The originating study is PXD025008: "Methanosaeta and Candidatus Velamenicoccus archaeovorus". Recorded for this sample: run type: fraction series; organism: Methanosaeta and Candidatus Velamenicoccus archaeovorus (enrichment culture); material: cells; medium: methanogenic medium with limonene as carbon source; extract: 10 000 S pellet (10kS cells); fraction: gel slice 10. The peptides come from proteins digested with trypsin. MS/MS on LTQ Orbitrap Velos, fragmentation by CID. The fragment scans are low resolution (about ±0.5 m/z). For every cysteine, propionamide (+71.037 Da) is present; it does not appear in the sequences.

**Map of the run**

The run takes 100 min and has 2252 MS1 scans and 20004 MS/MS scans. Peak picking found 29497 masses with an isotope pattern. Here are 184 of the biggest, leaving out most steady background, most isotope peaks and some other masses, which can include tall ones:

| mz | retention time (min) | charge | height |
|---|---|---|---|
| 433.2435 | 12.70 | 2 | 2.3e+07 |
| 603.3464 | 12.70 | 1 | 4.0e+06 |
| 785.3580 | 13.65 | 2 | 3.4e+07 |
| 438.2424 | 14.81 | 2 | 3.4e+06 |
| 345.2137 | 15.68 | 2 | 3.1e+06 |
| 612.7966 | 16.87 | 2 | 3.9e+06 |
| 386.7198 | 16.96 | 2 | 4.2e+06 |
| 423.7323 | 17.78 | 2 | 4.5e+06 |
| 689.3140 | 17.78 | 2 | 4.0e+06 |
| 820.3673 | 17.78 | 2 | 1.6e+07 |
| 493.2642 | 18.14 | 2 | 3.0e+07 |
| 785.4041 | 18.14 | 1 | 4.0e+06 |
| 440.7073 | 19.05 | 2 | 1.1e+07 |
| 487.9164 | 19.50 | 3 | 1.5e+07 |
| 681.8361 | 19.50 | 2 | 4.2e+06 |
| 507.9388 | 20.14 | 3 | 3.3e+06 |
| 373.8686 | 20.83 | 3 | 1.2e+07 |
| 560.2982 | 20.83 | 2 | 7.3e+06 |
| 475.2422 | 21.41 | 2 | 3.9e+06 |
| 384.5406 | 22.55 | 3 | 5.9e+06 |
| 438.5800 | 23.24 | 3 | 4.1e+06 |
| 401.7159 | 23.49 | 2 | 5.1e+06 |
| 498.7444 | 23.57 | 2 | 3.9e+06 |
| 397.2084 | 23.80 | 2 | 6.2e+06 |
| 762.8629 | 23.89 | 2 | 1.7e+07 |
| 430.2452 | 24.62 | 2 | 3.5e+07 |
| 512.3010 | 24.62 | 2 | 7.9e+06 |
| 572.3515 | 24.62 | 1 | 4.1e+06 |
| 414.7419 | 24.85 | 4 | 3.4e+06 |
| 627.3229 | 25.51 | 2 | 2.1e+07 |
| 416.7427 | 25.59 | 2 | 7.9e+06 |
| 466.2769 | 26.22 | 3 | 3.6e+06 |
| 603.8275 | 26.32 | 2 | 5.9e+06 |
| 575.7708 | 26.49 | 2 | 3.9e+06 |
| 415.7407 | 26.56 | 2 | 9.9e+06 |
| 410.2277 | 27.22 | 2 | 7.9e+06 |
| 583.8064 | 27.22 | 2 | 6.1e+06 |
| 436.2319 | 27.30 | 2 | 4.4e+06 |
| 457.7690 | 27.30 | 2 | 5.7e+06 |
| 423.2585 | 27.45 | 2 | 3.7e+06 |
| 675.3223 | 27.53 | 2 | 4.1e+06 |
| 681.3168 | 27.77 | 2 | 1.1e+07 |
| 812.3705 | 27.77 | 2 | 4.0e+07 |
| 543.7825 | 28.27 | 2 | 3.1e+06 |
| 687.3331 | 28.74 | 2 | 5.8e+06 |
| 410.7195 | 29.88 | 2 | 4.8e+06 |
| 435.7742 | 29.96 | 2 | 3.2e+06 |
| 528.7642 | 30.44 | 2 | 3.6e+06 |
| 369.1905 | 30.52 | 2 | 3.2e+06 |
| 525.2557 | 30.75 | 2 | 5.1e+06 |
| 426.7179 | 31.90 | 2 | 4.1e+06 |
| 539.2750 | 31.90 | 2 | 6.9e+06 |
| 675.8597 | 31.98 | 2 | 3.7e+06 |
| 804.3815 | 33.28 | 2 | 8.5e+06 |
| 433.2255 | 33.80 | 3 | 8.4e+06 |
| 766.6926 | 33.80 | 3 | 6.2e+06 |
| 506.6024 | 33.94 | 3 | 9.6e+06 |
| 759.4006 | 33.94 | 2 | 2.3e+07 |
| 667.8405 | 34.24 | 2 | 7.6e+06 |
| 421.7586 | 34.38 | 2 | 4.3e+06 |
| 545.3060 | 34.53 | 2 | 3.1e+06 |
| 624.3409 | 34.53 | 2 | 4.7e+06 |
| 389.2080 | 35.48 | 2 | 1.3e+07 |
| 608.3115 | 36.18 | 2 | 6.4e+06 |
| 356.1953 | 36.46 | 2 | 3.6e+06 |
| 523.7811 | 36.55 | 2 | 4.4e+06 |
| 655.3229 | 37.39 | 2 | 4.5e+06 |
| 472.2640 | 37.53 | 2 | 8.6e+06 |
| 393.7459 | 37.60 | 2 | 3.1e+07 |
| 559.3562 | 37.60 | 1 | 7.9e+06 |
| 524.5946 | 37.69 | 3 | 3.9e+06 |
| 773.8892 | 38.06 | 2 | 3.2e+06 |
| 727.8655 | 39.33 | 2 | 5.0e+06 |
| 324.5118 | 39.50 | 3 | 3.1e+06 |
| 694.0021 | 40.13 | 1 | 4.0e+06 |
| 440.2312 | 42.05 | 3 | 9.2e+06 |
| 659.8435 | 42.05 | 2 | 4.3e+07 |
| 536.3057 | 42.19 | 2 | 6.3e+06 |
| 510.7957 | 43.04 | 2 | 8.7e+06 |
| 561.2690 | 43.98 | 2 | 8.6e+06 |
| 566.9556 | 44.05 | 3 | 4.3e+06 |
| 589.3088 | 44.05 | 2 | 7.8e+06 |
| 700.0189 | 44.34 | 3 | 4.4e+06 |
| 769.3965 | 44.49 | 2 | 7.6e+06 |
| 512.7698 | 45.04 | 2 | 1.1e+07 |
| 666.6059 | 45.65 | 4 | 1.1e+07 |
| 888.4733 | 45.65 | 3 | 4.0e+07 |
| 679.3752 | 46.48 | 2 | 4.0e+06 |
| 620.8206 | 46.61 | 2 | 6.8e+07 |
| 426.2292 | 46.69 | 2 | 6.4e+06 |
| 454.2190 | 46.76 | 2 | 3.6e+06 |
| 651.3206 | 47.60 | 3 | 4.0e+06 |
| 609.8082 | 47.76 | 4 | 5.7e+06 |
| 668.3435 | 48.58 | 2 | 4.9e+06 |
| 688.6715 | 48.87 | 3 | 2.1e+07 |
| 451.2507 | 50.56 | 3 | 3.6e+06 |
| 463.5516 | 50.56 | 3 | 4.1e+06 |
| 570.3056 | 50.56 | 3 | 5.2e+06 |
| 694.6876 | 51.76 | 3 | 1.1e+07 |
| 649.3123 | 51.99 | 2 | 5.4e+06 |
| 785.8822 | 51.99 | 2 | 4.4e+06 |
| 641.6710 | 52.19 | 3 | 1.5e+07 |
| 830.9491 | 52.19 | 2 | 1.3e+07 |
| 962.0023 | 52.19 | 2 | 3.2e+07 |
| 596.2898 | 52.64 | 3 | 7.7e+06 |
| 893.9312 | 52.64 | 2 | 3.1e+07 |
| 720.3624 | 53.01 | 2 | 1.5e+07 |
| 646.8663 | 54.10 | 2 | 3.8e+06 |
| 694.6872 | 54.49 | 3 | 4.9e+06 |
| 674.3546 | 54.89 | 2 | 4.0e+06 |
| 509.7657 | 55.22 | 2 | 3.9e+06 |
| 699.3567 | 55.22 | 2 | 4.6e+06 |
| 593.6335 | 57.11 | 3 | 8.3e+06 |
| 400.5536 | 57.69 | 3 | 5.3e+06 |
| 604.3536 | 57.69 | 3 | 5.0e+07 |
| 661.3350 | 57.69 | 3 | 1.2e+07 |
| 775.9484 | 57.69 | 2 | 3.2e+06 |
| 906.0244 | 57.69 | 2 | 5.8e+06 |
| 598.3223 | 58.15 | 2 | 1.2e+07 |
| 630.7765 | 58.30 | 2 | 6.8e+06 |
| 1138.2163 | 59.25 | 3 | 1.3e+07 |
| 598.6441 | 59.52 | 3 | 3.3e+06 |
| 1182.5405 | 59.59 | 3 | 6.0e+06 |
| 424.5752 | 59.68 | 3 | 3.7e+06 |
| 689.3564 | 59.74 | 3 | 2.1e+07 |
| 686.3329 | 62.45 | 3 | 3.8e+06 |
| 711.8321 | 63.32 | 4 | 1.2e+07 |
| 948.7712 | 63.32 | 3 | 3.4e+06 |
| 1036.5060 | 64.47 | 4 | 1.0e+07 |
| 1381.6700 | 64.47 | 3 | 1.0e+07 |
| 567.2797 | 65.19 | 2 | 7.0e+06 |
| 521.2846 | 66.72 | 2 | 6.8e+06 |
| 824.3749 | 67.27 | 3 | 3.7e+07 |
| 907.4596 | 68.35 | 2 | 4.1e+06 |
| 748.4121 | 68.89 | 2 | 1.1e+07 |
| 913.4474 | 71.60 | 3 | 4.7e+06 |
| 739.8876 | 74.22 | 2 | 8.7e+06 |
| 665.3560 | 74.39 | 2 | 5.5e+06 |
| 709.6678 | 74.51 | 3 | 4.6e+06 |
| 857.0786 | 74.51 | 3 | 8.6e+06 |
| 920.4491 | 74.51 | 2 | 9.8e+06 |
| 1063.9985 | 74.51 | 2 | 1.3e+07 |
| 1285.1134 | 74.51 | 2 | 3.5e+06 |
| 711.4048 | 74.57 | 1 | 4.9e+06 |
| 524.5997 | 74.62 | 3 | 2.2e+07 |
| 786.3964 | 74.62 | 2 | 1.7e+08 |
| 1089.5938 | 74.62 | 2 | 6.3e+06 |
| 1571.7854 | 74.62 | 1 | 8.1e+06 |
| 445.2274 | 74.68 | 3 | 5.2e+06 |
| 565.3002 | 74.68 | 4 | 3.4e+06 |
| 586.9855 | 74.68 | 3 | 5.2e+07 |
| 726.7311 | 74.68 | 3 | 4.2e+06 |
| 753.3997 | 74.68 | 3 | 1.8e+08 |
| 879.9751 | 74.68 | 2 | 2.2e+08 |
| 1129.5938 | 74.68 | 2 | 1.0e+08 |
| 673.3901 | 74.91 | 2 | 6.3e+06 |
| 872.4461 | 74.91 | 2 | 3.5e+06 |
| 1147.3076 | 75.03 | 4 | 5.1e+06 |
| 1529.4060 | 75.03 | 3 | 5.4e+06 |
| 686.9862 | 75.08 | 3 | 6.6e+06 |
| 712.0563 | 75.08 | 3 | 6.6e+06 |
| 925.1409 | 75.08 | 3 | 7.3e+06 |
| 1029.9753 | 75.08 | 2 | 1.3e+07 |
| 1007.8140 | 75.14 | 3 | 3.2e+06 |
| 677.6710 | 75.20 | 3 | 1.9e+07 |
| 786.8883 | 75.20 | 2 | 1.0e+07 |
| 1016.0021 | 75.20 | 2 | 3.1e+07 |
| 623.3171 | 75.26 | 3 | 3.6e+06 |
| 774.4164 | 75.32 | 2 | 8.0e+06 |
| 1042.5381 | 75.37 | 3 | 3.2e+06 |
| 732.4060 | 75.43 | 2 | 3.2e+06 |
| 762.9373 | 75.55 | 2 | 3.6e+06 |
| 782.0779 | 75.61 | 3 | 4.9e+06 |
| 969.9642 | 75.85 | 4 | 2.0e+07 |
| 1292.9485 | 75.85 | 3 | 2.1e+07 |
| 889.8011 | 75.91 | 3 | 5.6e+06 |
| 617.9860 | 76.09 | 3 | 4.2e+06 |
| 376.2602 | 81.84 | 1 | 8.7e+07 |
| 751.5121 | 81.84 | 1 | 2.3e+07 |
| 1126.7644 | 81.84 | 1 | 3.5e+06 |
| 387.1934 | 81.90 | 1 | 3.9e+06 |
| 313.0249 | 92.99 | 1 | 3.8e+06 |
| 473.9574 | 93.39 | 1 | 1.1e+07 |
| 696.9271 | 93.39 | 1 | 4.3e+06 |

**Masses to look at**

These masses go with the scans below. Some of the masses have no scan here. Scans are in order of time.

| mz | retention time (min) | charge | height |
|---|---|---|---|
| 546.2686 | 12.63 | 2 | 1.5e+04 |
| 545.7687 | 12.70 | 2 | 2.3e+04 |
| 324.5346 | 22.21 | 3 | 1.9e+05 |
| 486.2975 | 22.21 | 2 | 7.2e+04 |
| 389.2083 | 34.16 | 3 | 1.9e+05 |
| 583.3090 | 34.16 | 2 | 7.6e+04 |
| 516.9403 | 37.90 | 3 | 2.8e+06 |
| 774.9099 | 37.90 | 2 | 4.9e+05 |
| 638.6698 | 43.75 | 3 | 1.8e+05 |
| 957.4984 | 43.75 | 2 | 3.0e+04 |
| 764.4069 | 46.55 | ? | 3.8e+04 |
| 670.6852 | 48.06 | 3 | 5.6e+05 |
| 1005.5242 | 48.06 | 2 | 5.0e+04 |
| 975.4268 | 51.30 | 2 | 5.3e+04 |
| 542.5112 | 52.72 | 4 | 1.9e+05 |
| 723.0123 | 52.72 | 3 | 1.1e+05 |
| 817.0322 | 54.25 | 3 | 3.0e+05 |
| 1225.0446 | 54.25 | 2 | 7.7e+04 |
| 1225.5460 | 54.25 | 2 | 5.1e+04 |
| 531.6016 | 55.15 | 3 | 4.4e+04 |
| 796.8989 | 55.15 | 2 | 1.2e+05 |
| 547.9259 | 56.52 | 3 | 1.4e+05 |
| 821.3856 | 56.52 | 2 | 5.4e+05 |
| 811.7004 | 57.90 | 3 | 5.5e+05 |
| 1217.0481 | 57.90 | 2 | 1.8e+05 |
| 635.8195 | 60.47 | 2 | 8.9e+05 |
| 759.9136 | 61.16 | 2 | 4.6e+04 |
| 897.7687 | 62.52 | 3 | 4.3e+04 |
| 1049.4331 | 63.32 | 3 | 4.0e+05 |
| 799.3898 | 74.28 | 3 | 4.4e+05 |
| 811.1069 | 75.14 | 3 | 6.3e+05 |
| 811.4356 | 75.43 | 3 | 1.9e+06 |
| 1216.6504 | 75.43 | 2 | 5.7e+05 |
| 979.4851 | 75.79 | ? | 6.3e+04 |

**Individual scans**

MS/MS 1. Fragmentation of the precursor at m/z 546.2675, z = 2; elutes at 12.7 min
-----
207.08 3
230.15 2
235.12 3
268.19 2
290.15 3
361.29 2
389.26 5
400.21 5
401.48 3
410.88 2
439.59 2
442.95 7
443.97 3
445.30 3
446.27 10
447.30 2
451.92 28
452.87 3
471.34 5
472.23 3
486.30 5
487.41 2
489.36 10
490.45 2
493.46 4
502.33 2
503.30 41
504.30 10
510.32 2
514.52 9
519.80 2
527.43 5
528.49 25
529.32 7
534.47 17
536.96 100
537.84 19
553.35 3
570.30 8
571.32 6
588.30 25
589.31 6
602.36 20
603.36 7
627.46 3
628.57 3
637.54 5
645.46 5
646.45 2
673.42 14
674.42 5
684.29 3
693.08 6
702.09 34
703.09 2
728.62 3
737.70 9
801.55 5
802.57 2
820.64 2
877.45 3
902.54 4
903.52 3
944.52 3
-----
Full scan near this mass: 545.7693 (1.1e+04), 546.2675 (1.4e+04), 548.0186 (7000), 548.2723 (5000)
Ions assigned:
389.26,y3 +NQK
446.27,y4 +G
503.30,y5 +G
602.36,y6 +V
673.42,y7 +A
801.55,y8 +Q
902.54,y9 +T
451.92,y9(2+)
290.15,b3 +GMT
489.36,b5 +QA
588.30,b6 +V
645.46,b7 +G
944.52,b10 +GNQ
486.30,y5-17
400.21,b4-18
570.30,b6-18
684.29,b8-18
536.96,parent-18(2+)
447.30,y4 M+1
487.41,y5-17 M+1
490.45,b5 M+1
504.30,y5 M+1
589.31,b6 M+1
603.36,y6 M+1
646.45,b7 M+1
802.57,y8 M+1
Match: GMTQAVGGNQK picked at isotope +1
Confidence: fairly confident, 90%
Runners-up: none close

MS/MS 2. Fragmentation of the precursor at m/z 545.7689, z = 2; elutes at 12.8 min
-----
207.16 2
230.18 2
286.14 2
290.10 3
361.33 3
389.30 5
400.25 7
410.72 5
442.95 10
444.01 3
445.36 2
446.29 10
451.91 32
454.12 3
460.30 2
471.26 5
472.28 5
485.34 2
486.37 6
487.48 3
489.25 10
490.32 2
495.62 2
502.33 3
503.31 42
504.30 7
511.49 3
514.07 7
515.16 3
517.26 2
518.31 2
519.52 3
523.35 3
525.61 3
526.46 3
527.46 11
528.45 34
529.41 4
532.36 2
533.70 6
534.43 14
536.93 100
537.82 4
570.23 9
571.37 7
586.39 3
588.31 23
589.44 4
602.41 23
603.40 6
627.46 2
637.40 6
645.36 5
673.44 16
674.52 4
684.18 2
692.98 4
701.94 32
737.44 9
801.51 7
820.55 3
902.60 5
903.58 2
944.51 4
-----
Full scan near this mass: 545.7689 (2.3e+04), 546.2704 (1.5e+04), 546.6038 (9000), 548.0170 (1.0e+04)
Ions assigned:
389.30,y3 +NQK
446.29,y4 +G
503.31,y5 +G
602.41,y6 +V
673.44,y7 +A
801.51,y8 +Q
902.60,y9 +T
451.91,y9(2+)
290.10,b3 +GMT
489.25,b5 +QA
588.31,b6 +V
645.36,b7 +G
944.51,b10 +GNQ
485.34,y5-18
486.37,y5-17
442.95,y9-18(2+)
400.25,b4-18
471.26,b5-18
472.28,b5-17
570.23,b6-18
536.93,parent-18(2+)
490.32,b5 M+1
504.30,y5 M+1
589.44,b6 M+1
603.40,y6 M+1
674.52,y7 M+1
903.58,y9 M+1
Match: GMTQAVGGNQK
Confidence: confident, 99%
Runners-up: none close

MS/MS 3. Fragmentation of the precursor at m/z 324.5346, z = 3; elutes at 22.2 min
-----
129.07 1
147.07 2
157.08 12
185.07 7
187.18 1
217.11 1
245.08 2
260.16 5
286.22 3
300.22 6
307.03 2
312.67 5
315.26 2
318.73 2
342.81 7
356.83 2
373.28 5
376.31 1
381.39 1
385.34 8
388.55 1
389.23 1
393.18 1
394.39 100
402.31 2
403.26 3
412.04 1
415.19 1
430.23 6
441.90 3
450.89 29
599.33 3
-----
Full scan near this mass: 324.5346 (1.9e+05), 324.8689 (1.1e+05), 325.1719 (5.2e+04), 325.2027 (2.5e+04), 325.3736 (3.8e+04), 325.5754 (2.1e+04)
Ions assigned:
260.16,y2 +IK
373.28,y3 +I
394.39,y6(2+) +REE
450.89,y7(2+) +I
185.07,b2 +AI
599.33,b5 +REE
300.22,b5(2+)
356.83,b6(2+) +I
385.34,y6-18(2+)
441.90,y7-18(2+)
157.08,a2
Match: AIREEIIK
Confidence: confident, 99%
Runners-up: none close

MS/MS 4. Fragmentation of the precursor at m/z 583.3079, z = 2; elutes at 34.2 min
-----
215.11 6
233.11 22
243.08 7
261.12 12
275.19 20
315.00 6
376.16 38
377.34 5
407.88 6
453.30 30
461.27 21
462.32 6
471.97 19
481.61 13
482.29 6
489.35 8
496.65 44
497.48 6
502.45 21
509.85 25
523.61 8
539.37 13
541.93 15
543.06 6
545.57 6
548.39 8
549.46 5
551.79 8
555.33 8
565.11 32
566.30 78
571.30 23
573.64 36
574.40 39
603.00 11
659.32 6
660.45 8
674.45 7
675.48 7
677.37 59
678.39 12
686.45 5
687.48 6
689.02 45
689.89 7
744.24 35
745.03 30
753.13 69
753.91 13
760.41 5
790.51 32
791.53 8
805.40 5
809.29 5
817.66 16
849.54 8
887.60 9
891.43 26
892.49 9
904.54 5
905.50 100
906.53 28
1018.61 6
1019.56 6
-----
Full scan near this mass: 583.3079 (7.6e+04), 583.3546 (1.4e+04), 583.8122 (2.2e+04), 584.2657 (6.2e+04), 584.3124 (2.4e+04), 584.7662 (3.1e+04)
Ions assigned:
275.19,y2 +KK
461.27,y4 +AD
677.37,y6 +SE
790.51,y7 +I
905.50,y8 +D
453.30,y8(2+)
1018.61,y9 +L
509.85,y9(2+)
261.12,b2 +FL
376.16,b3 +D
489.35,b4 +I
891.43,b8
1019.56,b9 +K
659.32,y6-18
243.08,b2-18
687.48,b6-18
233.11,a2
574.40,parent-18(2+)
377.34,b3 M+1
462.32,y4 M+1
678.39,y6 M+1
791.53,y7 M+1
892.49,b8 M+1
906.53,y8 M+1
Match: FLDISEADKK
Confidence: confident, 99%
Runners-up: none close

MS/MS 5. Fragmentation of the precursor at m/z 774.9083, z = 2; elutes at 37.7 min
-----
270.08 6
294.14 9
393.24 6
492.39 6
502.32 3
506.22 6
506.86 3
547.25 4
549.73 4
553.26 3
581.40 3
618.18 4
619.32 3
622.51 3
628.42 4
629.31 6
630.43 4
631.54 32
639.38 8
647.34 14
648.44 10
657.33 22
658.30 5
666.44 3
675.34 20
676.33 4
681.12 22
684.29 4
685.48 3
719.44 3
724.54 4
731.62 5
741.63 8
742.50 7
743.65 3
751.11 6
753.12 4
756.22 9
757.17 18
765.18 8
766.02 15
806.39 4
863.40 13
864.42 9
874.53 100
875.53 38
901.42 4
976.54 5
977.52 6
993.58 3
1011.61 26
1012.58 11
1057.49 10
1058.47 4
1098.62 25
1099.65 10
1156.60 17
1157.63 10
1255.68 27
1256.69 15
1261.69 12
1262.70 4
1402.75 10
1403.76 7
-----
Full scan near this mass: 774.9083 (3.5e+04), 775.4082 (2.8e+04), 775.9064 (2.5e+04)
Ions assigned:
294.14,y2 +FK
393.24,y3 +V
492.39,y4 +V
648.44,y6 +GV
874.53,y8 +PE
1011.61,y9 +H
506.22,y9(2+)
1098.62,y10 +S
1261.69,y11 +Y
631.54,y11(2+)
681.12,y12(2+) +V
731.62,y13(2+) +T
675.34,b6
901.42,b8 +PE
1057.49,b10 +GV
1156.60,b11 +V
1255.68,b12 +V
1402.75,b13 +F
993.58,y9-18
270.08,b3-18
657.33,b6-18
647.34,a6
766.02,parent-18(2+)
676.33,b6 M+1
875.53,y8 M+1
1012.58,y9 M+1
1058.47,b10 M+1
1099.65,y10 M+1
1157.63,b11 M+1
1256.69,b12 M+1
1262.70,y11 M+1
1403.76,b13 M+1
Match: STVYSHPEGVVVFK
Confidence: confident, 99%
Runners-up: none close

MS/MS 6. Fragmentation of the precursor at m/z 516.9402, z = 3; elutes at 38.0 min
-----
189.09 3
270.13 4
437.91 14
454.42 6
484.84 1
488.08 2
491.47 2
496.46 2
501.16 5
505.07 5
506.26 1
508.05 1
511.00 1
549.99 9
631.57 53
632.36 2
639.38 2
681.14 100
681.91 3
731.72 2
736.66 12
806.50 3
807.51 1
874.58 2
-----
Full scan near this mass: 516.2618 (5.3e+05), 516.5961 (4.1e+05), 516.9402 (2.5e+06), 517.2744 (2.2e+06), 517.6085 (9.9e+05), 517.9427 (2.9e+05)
The same neutral mass as scan 5, in a different charge state and at about the same time. The peaks in common include that scan's y8, y11(2+) and y12(2+).
Ions assigned:
874.58,y8
437.91,y8(2+)
549.99,y10(2+) +SH
631.57,y11(2+) +Y
681.14,y12(2+) +V
454.42,y12(3+)
189.09,b2 +ST
270.13,b3-18
Match: STVYSHPEGVVVFK
Confidence: fairly confident, 90%
Runners-up: none close

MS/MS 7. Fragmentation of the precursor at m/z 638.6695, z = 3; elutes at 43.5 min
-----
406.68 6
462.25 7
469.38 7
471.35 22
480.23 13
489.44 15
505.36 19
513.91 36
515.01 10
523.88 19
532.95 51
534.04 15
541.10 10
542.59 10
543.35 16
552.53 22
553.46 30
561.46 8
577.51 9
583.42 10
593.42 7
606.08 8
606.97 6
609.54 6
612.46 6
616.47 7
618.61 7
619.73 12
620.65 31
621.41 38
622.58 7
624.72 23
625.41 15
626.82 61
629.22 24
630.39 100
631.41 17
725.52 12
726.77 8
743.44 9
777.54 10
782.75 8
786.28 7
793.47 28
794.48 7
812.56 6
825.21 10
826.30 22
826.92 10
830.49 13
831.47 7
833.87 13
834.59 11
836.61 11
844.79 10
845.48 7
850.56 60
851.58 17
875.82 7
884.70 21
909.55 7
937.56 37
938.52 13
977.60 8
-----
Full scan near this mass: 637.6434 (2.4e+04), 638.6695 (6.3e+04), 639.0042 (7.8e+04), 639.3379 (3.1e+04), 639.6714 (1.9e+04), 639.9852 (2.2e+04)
Ions assigned:
462.25,y4
630.39,y6 +PA
793.47,y7 +Y
850.56,y8 +G
937.56,y9 +S
469.38,y9(2+)
743.44,b7
830.49,b8 +S
977.60,b9 +F
489.44,b9(2+)
532.95,b10(2+) +S
561.46,b11(2+) +G
777.54,b15(2+)
833.87,b16(2+) +L
884.70,b17(2+) +T
612.46,y6-18
480.23,b9-18(2+)
523.88,b10-18(2+)
631.41,y6 M+1
794.48,y7 M+1
831.47,b8 M+1
851.58,y8 M+1
938.52,y9 M+1
Match: GRVEVTTSFSGYPATLTK
Confidence: confident, 99%
Runners-up: none close

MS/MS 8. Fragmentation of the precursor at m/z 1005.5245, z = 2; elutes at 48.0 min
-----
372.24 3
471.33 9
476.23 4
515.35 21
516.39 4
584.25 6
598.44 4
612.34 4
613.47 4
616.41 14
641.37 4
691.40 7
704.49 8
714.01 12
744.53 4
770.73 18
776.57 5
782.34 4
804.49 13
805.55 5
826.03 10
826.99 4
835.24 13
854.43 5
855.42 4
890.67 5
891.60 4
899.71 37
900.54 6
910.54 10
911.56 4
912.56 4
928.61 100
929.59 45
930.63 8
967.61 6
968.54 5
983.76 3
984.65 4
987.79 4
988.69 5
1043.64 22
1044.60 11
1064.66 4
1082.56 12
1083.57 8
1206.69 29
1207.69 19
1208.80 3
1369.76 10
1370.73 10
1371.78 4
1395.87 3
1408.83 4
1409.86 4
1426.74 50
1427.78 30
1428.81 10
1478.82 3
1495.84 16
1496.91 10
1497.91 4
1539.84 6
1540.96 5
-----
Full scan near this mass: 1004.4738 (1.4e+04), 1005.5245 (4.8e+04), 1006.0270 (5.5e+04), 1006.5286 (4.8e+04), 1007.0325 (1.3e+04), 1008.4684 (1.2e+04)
Ions assigned:
515.35,y5
616.41,y6 +T
744.53,y7 +K
928.61,y9 +PS
1043.64,y10 +D
1206.69,y11 +Y
1369.76,y12 +Y
1426.74,y13 +G
714.01,y13(2+)
1539.84,y14 +I
770.73,y14(2+)
835.24,y15(2+) +E
899.71,y16(2+) +E
471.33,b4
584.25,b5 +I
641.37,b6 +G
804.49,b7 +Y
967.61,b8 +Y
1082.56,b9 +D
1495.84,b13
598.44,y6-18
910.54,y9-18
1408.83,y13-18
826.03,y15-18(2+)
1064.66,b9-18
1478.82,b13-17
613.47,a6
776.57,a7
516.39,y5 M+1
805.55,b7 M+1
929.59,y9 M+1
1044.60,y10 M+1
1083.57,b9 M+1
1207.69,y11 M+1
1370.73,y12 M+1
1409.86,y13-18 M+1
1427.78,y13 M+1
1496.91,b13 M+1
1540.96,y14 M+1
Match: VIEEIGYYDPSKTPASLK
Confidence: confident, 99%
Runners-up: none close

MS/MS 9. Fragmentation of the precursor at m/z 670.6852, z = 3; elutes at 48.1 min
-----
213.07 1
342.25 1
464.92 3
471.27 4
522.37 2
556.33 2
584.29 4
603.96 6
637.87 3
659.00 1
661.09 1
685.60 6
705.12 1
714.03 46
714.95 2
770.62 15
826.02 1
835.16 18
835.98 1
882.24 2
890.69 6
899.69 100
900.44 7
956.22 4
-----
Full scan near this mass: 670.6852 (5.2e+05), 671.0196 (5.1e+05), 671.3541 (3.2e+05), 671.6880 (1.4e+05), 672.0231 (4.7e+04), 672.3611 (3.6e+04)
Same neutral mass as scan 8, at another charge and at about the same time. Shared peaks include scan 8's b4, b5, y13(2+), y14(2+), y15(2+) and y16(2+).
Ions assigned:
464.92,y9(2+)
603.96,y11(2+) +YD
685.60,y12(2+) +Y
714.03,y13(2+) +G
770.62,y14(2+) +I
835.16,y15(2+) +E
899.69,y16(2+) +E
956.22,y17(2+) +I
637.87,y17(3+)
471.27,b4
584.29,b5 +I
890.69,y16-18(2+)
Match: VIEEIGYYDPSKTPASLK
Confidence: confident, 99%
Runners-up: none close

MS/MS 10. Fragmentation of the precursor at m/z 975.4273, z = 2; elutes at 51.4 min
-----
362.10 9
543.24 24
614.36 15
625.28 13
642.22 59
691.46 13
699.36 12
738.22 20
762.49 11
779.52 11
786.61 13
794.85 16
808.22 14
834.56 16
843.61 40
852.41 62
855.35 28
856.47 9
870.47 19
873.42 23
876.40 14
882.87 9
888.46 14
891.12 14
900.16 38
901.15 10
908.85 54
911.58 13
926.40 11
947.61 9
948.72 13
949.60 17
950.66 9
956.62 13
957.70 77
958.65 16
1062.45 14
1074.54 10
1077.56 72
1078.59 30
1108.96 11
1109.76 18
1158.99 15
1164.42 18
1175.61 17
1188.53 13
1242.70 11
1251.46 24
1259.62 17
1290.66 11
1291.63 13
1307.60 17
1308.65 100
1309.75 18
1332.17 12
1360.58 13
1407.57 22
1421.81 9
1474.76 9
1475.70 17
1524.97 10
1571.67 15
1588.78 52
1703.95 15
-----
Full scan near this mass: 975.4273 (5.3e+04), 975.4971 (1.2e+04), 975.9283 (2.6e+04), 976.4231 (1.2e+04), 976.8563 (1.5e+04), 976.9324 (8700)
Ions assigned:
362.10,y3 +DLD
691.46,y6 +TDI
762.49,y7 +A
876.40,y8 +N
1077.56,y10 +NS
1164.42,y11 +S
1251.46,y12 +S
1308.65,y13 +G
1407.57,y14 +V
543.24,b4
642.22,b5 +V
699.36,b6 +G
786.61,b7 +S
873.42,b8 +S
1074.54,b10 +NS
1188.53,b11 +N
1259.62,b12 +A
1360.58,b13 +T
1475.70,b14 +D
1588.78,b15 +I
1703.95,b16 +D
1290.66,y13-18
1291.63,y13-17
625.28,b5-17
855.35,b8-18
1571.67,b15-17
614.36,a5
1078.59,y10 M+1
1309.75,y13 M+1
Match: NWNQVGSSNSNATDIDLD
Confidence: confident, 99%
Runners-up: none close

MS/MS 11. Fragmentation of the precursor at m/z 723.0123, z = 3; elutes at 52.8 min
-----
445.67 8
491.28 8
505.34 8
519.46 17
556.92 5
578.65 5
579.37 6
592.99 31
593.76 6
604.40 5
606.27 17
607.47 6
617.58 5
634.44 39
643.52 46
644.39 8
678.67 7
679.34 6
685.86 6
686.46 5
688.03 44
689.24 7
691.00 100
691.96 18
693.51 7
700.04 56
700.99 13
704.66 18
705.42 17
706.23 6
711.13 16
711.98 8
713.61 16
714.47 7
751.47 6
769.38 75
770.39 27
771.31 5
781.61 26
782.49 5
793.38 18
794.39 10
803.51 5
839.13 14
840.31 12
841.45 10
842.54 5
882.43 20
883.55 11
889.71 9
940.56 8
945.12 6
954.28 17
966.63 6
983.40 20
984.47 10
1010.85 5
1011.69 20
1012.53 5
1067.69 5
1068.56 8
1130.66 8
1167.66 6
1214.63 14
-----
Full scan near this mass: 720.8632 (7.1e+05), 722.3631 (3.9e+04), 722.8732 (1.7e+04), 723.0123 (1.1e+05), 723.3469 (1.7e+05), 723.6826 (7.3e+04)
Ions assigned:
491.28,y4
606.27,y5 +D
769.38,y6 +Y
882.43,y7 +I
983.40,y8 +T
1130.66,y9 +F
688.03,y11(2+) +PF
793.38,b8
445.67,b9(2+) +P
519.46,b10(2+) +F
592.99,b11(2+) +F
643.52,b12(2+) +T
700.04,b13(2+) +I
781.61,b14(2+) +Y
839.13,b15(2+) +D
889.71,b16(2+) +T
954.28,b17(2+) +E
634.44,b12-18(2+)
691.00,b13-18(2+)
770.39,y6 M+1
794.39,b8 M+1
883.55,y7 M+1
984.47,y8 M+1
Match: VHGHFGSAPFFTIYDTENK
Confidence: confident, 99%
Runners-up: none close

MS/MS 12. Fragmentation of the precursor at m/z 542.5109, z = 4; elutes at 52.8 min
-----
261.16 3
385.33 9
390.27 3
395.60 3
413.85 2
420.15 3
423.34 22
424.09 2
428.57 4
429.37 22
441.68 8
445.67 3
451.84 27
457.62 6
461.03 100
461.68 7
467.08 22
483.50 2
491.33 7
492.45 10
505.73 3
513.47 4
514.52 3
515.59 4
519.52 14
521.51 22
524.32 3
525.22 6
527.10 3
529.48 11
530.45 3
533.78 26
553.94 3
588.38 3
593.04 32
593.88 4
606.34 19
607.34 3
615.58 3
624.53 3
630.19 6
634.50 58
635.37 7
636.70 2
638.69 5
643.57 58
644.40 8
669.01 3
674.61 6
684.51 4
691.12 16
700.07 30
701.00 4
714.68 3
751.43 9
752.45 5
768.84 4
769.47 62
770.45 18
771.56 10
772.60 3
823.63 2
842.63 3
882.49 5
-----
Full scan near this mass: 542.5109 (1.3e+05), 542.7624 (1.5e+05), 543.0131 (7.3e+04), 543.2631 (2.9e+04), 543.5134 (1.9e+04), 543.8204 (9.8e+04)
The same neutral mass as scan 11, at another charge and at about the same time. The peaks in common include that scan's b10(2+), b11(2+), b12(2+), b13(2+), y4, y5, y6 and y7.
Ions assigned:
261.16,y2 +NK
390.27,y3 +E
491.33,y4 +T
606.34,y5 +D
769.47,y6 +Y
385.33,y6(2+)
882.49,y7 +I
441.68,y7(2+)
492.45,y8(2+) +T
519.52,b10(2+)
593.04,b11(2+) +F
643.57,b12(2+) +T
429.37,b12(3+)
700.07,b13(2+) +I
467.08,b13(3+)
521.51,b14(3+) +Y
588.38,y5-18
751.43,y6-18
634.50,b12-18(2+)
691.12,b13-18(2+)
607.34,y5 M+1
770.45,y6 M+1
Match: VHGHFGSAPFFTIYDTENK
Confidence: confident, 99%
Runners-up: none close

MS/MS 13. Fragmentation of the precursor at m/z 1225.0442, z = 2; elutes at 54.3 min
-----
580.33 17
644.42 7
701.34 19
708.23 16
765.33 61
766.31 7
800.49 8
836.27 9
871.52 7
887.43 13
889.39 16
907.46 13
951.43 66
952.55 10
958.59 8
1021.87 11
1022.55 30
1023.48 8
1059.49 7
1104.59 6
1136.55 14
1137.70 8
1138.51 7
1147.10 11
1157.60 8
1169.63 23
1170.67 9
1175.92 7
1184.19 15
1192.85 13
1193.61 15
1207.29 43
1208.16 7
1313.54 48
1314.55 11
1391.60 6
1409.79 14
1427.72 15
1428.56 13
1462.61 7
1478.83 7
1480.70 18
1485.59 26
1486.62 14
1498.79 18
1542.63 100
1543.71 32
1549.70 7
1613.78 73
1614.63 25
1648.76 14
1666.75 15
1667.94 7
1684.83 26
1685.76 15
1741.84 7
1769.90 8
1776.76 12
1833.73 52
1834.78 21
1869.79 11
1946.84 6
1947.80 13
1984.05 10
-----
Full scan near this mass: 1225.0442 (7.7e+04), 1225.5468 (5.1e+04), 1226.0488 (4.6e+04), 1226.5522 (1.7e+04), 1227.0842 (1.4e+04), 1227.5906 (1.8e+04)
Ions assigned:
580.33,y5
708.23,y7 +GA
765.33,y8 +G
951.43,y9 +W
1022.55,y10 +A
1169.63,y11 +F
1313.54,y13 +GS
1485.59,y15 +GD
1542.63,y16 +G
1613.78,y17 +A
1776.76,y18 +Y
1833.73,y19 +G
1946.84,y20 +L
1147.10,y24(2+)
836.27,b9
907.46,b10 +A
1136.55,b13 +GGD
1193.61,b14 +G
1427.72,b16 +SF
1498.79,b17 +A
1684.83,b18 +W
1741.84,b19 +G
1869.79,b21 +GA
1984.05,b22 +N
1409.79,b16-18
1480.70,b17-18
1666.75,b18-18
766.31,y8 M+1
952.55,y9 M+1
1023.48,y10 M+1
1137.70,b13 M+1
1170.67,y11 M+1
1314.55,y13 M+1
1486.62,y15 M+1
1543.71,y16 M+1
1614.63,y17 M+1
1667.94,b18-18 M+1
1685.76,b18 M+1
1834.78,y19 M+1
Match: GVASSTLGYAGGDGSFAWGGANSM[+15.9949]GR
Confidence: confident, 99%
Runners-up: none close

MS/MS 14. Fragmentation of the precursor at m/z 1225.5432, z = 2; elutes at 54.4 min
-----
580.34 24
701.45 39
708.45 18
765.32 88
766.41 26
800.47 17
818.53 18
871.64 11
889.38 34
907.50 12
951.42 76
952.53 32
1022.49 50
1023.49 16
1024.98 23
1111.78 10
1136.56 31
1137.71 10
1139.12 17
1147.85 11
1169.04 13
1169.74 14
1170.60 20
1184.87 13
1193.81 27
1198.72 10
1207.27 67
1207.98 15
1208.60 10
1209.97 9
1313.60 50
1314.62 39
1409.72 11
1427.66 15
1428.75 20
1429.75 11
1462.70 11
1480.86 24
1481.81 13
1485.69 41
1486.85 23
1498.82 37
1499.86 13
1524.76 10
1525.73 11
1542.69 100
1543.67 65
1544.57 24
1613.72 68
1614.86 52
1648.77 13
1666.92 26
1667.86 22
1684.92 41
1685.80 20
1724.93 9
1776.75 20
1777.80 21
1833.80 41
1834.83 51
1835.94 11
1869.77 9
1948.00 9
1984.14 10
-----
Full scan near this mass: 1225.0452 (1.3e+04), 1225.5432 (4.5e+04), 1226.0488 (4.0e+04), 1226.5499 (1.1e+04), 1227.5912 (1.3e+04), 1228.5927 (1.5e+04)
Ions assigned:
580.34,y5
708.45,y7 +GA
765.32,y8 +G
951.42,y9 +W
1022.49,y10 +A
1169.74,y11 +F
1313.60,y13 +GS
1428.75,y14 +D
1485.69,y15 +G
1542.69,y16 +G
1613.72,y17 +A
1776.75,y18 +Y
1833.80,y19 +G
1111.78,y23(2+)
907.50,b10
1136.56,b13 +GGD
1427.66,b16 +GSF
1498.82,b17 +A
1684.92,b18 +W
1869.77,b21 +GGA
1524.76,y16-18
1525.73,y16-17
818.53,b9-18
1409.72,b16-18
766.41,y8 M+1
952.53,y9 M+1
1023.49,y10 M+1
1137.71,b13 M+1
1314.62,y13 M+1
1429.75,y14 M+1
1486.85,y15 M+1
1499.86,b17 M+1
1543.67,y16 M+1
1614.86,y17 M+1
1685.80,b18 M+1
1777.80,y18 M+1
1834.83,y19 M+1
Match: GVASSTLGYAGGDGSFAWGGANSM[+15.9949]GR picked at isotope +1
Confidence: confident, 99%
Runners-up: none close

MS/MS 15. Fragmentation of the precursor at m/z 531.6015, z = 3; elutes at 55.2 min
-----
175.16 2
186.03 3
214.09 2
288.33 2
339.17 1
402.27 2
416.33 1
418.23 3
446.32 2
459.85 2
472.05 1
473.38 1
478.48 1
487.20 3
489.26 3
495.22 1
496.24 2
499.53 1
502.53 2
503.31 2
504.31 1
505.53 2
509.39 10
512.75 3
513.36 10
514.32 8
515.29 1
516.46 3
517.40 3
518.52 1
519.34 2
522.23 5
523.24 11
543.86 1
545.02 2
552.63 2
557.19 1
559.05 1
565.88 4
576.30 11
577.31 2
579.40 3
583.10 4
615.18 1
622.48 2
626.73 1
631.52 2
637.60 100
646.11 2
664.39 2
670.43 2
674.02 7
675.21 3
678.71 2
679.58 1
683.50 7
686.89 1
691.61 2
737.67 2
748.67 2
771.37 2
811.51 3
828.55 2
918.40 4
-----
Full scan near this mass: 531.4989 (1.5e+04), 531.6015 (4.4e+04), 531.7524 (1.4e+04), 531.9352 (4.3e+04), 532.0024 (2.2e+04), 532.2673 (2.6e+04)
Ions assigned:
418.23,y3 +QDR
489.26,y4 +A
576.30,y5 +S
683.50,y12(2+)
918.40,b8
459.85,b8(2+)
509.39,b9(2+) +V
523.24,b5-18
579.40,b11-18(2+)
513.36,a5
577.31,y5 M+1
Match: NLIEATEFVSAQDR
Confidence: confident, 99%
Runners-up: none close

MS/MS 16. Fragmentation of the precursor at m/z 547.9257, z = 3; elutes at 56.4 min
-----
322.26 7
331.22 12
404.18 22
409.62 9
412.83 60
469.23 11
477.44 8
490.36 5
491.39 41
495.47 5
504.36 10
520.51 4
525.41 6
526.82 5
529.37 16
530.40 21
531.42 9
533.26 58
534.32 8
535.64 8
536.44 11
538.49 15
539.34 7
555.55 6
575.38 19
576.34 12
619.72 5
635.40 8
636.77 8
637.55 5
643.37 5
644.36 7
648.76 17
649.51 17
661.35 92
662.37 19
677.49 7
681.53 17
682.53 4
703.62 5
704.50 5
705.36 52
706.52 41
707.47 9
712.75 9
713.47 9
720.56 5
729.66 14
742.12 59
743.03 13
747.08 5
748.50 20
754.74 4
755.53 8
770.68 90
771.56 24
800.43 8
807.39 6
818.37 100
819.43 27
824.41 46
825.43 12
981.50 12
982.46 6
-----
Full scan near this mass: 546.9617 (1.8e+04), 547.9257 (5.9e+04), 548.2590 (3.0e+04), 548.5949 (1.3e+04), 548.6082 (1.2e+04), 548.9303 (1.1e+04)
Ions assigned:
404.18,y4
533.26,y5 +E
661.35,y6 +Q
331.22,y6(2+)
824.41,y7 +Y
412.83,y7(2+)
469.23,y8(2+) +L
729.66,y12(2+)
705.36,b6
818.37,b7 +L
981.50,b8 +Y
491.39,b8(2+)
619.72,b10(2+) +QE
677.49,b11(2+) +D
712.75,b12(2+) +A
748.50,b13(2+) +A
643.37,y6-18
644.36,y6-17
807.39,y7-17
800.43,b7-18
534.32,y5 M+1
662.37,y6 M+1
819.43,b7 M+1
825.43,y7 M+1
982.46,b8 M+1
Match: LADFEELYQEDAAK
Confidence: confident, 99%
Runners-up: none close

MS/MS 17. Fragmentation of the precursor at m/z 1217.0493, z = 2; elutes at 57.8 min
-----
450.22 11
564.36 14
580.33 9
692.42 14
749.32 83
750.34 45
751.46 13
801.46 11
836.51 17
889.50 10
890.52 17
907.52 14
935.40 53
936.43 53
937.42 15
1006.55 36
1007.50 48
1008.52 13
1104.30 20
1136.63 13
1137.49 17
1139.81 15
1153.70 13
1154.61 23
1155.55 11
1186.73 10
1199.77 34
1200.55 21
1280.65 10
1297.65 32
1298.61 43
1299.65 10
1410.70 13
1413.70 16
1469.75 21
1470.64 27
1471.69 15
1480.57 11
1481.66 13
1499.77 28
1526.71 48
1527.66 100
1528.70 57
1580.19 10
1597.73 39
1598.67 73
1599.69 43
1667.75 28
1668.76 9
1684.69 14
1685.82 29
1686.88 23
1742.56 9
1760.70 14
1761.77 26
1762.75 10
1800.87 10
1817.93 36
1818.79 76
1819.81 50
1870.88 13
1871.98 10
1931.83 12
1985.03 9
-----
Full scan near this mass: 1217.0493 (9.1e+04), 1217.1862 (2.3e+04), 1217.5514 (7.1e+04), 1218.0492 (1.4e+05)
Against scan 13, this peptide measures about 15.99 Da lighter. The peaks in common include scan 13's b9, b10, b13 and b18. Shifted by that mass: scan 13's y5 to 564.36, y7 to 692.42, y8 to 749.32, y9 to 935.40, y10 to 1006.55.
Ions assigned:
450.22,y4
564.36,y5 +N
692.42,y7 +GA
749.32,y8 +G
935.40,y9 +W
1006.55,y10 +A
1153.70,y11 +F
1297.65,y13 +GS
1469.75,y15 +GD
1526.71,y16 +G
1597.73,y17 +A
1760.70,y18 +Y
1817.93,y19 +G
836.51,b9
907.52,b10 +A
1136.63,b13 +GGD
1280.65,b15 +GS
1684.69,b18 +FAW
1800.87,y19-17
889.50,b10-18
890.52,b10-17
750.34,y8 M+1
Match: GVASSTLGYAGGDGSFAWGGANSMGR
Confidence: confident, 99%
Runners-up: none close

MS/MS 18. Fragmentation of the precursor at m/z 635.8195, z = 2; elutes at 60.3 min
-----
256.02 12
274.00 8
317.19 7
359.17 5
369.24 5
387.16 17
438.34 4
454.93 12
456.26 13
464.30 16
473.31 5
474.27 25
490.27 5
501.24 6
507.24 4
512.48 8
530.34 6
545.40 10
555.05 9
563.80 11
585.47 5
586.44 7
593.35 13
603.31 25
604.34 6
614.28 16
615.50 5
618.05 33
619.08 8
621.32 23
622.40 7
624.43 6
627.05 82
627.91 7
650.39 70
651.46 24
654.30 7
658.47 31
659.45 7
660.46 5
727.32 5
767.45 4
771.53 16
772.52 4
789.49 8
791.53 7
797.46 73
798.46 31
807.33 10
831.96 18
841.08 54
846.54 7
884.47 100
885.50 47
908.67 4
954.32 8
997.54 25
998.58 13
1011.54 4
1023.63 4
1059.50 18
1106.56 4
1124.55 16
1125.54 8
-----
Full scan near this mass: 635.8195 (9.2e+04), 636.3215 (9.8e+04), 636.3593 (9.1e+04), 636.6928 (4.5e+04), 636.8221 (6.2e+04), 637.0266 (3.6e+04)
Ions assigned:
317.19,y3 +GLK
464.30,y4 +F
593.35,y5 +E
650.39,y6 +G
797.46,y7 +F
884.47,y8 +S
997.54,y9 +L
563.80,y10(2+) +E
274.00,b3 +GSE
387.16,b4 +L
474.27,b5 +S
621.32,b6 +F
807.33,b8 +GE
954.32,b9 +F
1011.54,b10 +G
1124.55,b11 +L
555.05,y10-18(2+)
256.02,b3-18
369.24,b4-18
456.26,b5-18
603.31,b6-18
1106.56,b11-18
359.17,a4
627.05,parent-18(2+)
622.40,b6 M+1
651.46,y6 M+1
798.46,y7 M+1
885.50,y8 M+1
998.58,y9 M+1
1125.54,b11 M+1
Match: GSELSFGEFGLK
Confidence: confident, 99%
Runners-up: none close

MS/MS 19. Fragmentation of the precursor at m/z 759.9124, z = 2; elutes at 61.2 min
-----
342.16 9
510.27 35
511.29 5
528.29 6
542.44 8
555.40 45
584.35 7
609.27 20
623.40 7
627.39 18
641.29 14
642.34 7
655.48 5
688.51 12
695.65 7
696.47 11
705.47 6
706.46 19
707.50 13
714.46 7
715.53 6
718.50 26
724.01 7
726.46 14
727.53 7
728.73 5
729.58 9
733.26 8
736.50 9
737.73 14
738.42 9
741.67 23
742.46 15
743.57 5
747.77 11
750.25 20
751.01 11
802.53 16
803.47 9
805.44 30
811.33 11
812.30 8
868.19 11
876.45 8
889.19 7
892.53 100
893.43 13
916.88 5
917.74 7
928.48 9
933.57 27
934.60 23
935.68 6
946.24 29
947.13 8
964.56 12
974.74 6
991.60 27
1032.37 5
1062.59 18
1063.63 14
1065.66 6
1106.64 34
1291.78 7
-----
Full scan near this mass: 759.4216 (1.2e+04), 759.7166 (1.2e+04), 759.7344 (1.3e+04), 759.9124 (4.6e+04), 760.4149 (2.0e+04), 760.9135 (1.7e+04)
Ions assigned:
555.40,y5
718.50,y6 +Y
805.44,y7 +S
892.53,y8 +S
991.60,y9 +V
1106.64,y10 +D
695.65,y13(2+) +LGL
528.29,b5
627.39,b6 +V
714.46,b7 +S
964.56,b9 +SY
342.16,y3-17
510.27,b5-18
609.27,b6-18
696.47,b7-18
893.43,y8 M+1
Match: ELGLDVSSYPVALR
Confidence: confident, 99%
Runners-up: none close

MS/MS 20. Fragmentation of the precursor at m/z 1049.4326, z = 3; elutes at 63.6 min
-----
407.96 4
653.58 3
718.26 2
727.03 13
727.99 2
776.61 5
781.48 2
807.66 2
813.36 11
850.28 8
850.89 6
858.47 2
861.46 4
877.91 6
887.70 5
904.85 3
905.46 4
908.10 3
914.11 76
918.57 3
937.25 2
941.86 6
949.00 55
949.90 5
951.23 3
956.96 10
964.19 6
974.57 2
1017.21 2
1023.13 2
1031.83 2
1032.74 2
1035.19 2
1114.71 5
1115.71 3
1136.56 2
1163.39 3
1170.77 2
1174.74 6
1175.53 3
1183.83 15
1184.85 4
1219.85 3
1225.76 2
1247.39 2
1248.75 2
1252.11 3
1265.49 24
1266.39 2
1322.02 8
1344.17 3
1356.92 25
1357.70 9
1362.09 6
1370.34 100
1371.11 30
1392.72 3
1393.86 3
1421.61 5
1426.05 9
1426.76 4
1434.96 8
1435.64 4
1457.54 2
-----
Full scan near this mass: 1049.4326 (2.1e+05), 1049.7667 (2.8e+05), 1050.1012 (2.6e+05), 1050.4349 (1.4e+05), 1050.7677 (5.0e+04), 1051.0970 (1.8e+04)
Ions assigned: nothing assigned
Match: unidentified

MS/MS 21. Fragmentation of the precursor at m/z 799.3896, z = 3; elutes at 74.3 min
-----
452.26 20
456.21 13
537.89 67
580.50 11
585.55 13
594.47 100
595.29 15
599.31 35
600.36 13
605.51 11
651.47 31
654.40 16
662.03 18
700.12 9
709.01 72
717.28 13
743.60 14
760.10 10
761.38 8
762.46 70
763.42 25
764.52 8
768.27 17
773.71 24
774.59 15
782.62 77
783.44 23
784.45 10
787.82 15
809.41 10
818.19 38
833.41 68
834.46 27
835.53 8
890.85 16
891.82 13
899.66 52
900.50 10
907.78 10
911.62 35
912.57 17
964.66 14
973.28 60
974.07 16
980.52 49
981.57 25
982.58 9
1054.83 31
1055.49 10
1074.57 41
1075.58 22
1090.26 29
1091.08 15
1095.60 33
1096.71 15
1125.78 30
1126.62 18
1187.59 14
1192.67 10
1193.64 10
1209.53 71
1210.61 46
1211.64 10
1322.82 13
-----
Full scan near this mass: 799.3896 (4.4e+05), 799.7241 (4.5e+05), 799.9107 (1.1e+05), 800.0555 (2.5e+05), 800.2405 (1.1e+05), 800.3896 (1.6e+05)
Ions assigned:
452.26,y4
599.31,y5 +F
762.46,y6 +Y
833.41,y7 +A
980.52,y8 +F
1095.60,y9 +D
1209.53,y10 +N
605.51,y10(2+)
1322.82,y11 +L
662.03,y11(2+)
743.60,y12(2+) +Y
907.78,y15(2+) +AEQ
654.40,b6
911.62,b8 +EQ
456.21,b8(2+)
1074.57,b9 +Y
537.89,b9(2+)
1187.59,b10 +L
594.47,b10(2+)
651.47,b11(2+) +N
709.01,b12(2+) +D
782.62,b13(2+) +F
818.19,b14(2+) +A
899.66,b15(2+) +Y
973.28,b16(2+) +F
1054.83,b17(2+) +Y
1090.26,b18(2+) +A
1125.78,b19(2+) +A
585.55,b10-18(2+)
600.36,y5 M+1
763.42,y6 M+1
834.46,y7 M+1
912.57,b8 M+1
981.57,y8 M+1
1075.58,b9 M+1
1096.71,y9 M+1
1210.61,y10 M+1
Match: RPSEIAEQYLNDFAYFYAAK
Confidence: confident, 99%
Runners-up: none close

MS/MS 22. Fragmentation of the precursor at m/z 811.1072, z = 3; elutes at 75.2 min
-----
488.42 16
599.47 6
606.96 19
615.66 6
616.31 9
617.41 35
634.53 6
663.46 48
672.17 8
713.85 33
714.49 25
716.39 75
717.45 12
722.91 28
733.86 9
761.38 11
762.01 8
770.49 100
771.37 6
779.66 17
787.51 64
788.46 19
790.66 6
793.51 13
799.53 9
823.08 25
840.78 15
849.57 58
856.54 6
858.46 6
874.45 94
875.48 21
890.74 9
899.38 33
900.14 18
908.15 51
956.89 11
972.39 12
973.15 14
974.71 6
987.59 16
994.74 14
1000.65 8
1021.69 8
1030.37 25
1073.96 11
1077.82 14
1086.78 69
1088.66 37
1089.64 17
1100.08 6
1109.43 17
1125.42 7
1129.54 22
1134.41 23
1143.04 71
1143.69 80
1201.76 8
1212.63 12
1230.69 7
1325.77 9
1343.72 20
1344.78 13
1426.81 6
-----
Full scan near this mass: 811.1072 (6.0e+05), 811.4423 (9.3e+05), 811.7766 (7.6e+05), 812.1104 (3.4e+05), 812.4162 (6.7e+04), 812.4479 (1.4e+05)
Ions assigned:
488.42,y4
617.41,y5 +E
716.39,y6 +V
787.51,y7 +A
874.45,y8 +S
987.59,y9 +L
1088.66,y10 +T
1201.76,y11 +I
899.38,y17(2+)
956.89,y18(2+) +N
1073.96,y20(2+) +FS
1109.43,y21(2+) +A
1129.54,b11
1230.69,b12 +T
615.66,b12(2+)
1343.72,b13 +I
722.91,b14(2+) +T
779.66,b15(2+) +L
823.08,b16(2+) +S
858.46,b17(2+) +A
908.15,b18(2+) +V
972.39,b19(2+) +E
1086.78,b21(2+) +DL
1143.04,b22(2+) +I
599.47,y5-18
856.54,y8-18
1100.08,y21-18(2+)
1212.63,b12-18
606.96,b12-18(2+)
663.46,b13-18(2+)
1426.81,b14-18
713.85,b14-18(2+)
849.57,b17-18(2+)
1030.37,b20(2+) or b10
717.45,y6 M+1
788.46,y7 M+1
875.48,y8 M+1
1089.64,y10 M+1
1344.78,b13 M+1
Match: TIAFSNPNGQVTITLSAVEDLIK
Confidence: confident, 99%
Runners-up: none close

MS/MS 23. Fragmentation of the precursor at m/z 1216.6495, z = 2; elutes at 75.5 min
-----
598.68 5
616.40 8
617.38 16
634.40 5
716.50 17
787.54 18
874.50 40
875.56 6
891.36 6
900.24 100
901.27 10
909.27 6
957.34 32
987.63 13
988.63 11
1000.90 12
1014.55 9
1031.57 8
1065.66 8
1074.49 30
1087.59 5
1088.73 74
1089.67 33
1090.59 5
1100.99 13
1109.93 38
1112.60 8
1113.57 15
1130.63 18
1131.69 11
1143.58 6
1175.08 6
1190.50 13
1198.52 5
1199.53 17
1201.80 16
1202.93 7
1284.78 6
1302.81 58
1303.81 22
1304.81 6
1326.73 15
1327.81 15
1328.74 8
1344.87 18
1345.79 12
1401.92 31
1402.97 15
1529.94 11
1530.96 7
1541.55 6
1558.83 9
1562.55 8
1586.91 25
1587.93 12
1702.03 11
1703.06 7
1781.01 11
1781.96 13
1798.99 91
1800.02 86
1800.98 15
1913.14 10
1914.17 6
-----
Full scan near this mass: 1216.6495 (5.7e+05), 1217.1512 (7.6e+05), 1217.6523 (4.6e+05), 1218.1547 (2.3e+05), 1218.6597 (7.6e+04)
Relative to scan 22, the neutral mass is about 0.98 Da heavier. The peaks in common include scan 22's y6, y7, y8, y9, y10, y11 and y18(2+).
Ions assigned:
716.50,y6
787.54,y7 +A
874.50,y8 +S
987.63,y9 +L
1088.73,y10 +T
1201.80,y11 +I
1302.81,y12 +T
1401.92,y13 +V
1529.94,y14 +Q
1586.91,y15 +G
1702.03,y16 +N[+0.9840]
1798.99,y17 +P
900.24,y17(2+)
1913.14,y18 +N
957.34,y18(2+)
1000.90,y19(2+) +S
1109.93,y21(2+) +AF
634.40,b6
1031.57,b10
1130.63,b11 +V
1344.87,b13 +TI
1558.83,b15 +TL
1284.78,y12-18
1781.01,y17-18
616.40,b6-18
1014.55,b10-17
1112.60,b11-18
1113.57,b11-17
1326.73,b13-18
617.38,y5 or b6-17
1089.67,y10 M+1
1131.69,b11 M+1
1202.93,y11 M+1
1303.81,y12 M+1
1327.81,b13-18 M+1
1345.79,b13 M+1
1402.97,y13 M+1
1587.93,y15 M+1
1703.06,y16 M+1
1781.96,y17-18 M+1
1800.02,y17 M+1
1914.17,y18 M+1
Match: TIAFSNPN[+0.9840]GQVTITLSAVEDLIK
Confidence: fairly confident, 95%
Runners-up: none close

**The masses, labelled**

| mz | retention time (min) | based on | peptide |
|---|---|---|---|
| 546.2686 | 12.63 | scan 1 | GMTQAVGGNQK picked at isotope +1 |
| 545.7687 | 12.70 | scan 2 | GMTQAVGGNQK |
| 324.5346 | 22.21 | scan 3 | AIREEIIK |
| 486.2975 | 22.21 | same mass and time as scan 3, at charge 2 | AIREEIIK |
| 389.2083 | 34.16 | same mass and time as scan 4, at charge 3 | FLDISEADKK |
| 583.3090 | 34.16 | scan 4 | FLDISEADKK |
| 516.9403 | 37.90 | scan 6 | STVYSHPEGVVVFK |
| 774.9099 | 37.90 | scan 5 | STVYSHPEGVVVFK |
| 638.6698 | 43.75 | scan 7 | GRVEVTTSFSGYPATLTK |
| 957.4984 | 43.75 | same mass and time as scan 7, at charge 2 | GRVEVTTSFSGYPATLTK |
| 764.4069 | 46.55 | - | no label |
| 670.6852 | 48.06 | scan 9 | VIEEIGYYDPSKTPASLK |
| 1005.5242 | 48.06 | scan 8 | VIEEIGYYDPSKTPASLK |
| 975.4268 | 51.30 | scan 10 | NWNQVGSSNSNATDIDLD |
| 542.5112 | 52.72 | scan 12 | VHGHFGSAPFFTIYDTENK |
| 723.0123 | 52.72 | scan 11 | VHGHFGSAPFFTIYDTENK |
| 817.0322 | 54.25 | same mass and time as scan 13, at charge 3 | GVASSTLGYAGGDGSFAWGGANSM[+15.9949]GR |
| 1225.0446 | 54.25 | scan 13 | GVASSTLGYAGGDGSFAWGGANSM[+15.9949]GR |
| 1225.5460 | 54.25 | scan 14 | GVASSTLGYAGGDGSFAWGGANSM[+15.9949]GR picked at isotope +1 |
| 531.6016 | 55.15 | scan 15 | NLIEATEFVSAQDR |
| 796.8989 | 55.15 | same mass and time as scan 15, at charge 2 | NLIEATEFVSAQDR |
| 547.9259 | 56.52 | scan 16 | LADFEELYQEDAAK |
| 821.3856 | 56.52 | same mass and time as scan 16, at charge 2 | LADFEELYQEDAAK |
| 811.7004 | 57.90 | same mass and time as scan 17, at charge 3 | GVASSTLGYAGGDGSFAWGGANSMGR |
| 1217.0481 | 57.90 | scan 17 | GVASSTLGYAGGDGSFAWGGANSMGR |
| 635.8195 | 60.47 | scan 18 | GSELSFGEFGLK |
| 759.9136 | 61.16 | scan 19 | ELGLDVSSYPVALR |
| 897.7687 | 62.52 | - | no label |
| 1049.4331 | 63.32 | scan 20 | no label |
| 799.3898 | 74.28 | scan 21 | RPSEIAEQYLNDFAYFYAAK |
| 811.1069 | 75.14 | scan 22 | TIAFSNPNGQVTITLSAVEDLIK |
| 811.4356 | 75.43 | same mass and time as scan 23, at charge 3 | TIAFSNPN[+0.9840]GQVTITLSAVEDLIK |
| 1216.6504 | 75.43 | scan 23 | TIAFSNPN[+0.9840]GQVTITLSAVEDLIK |
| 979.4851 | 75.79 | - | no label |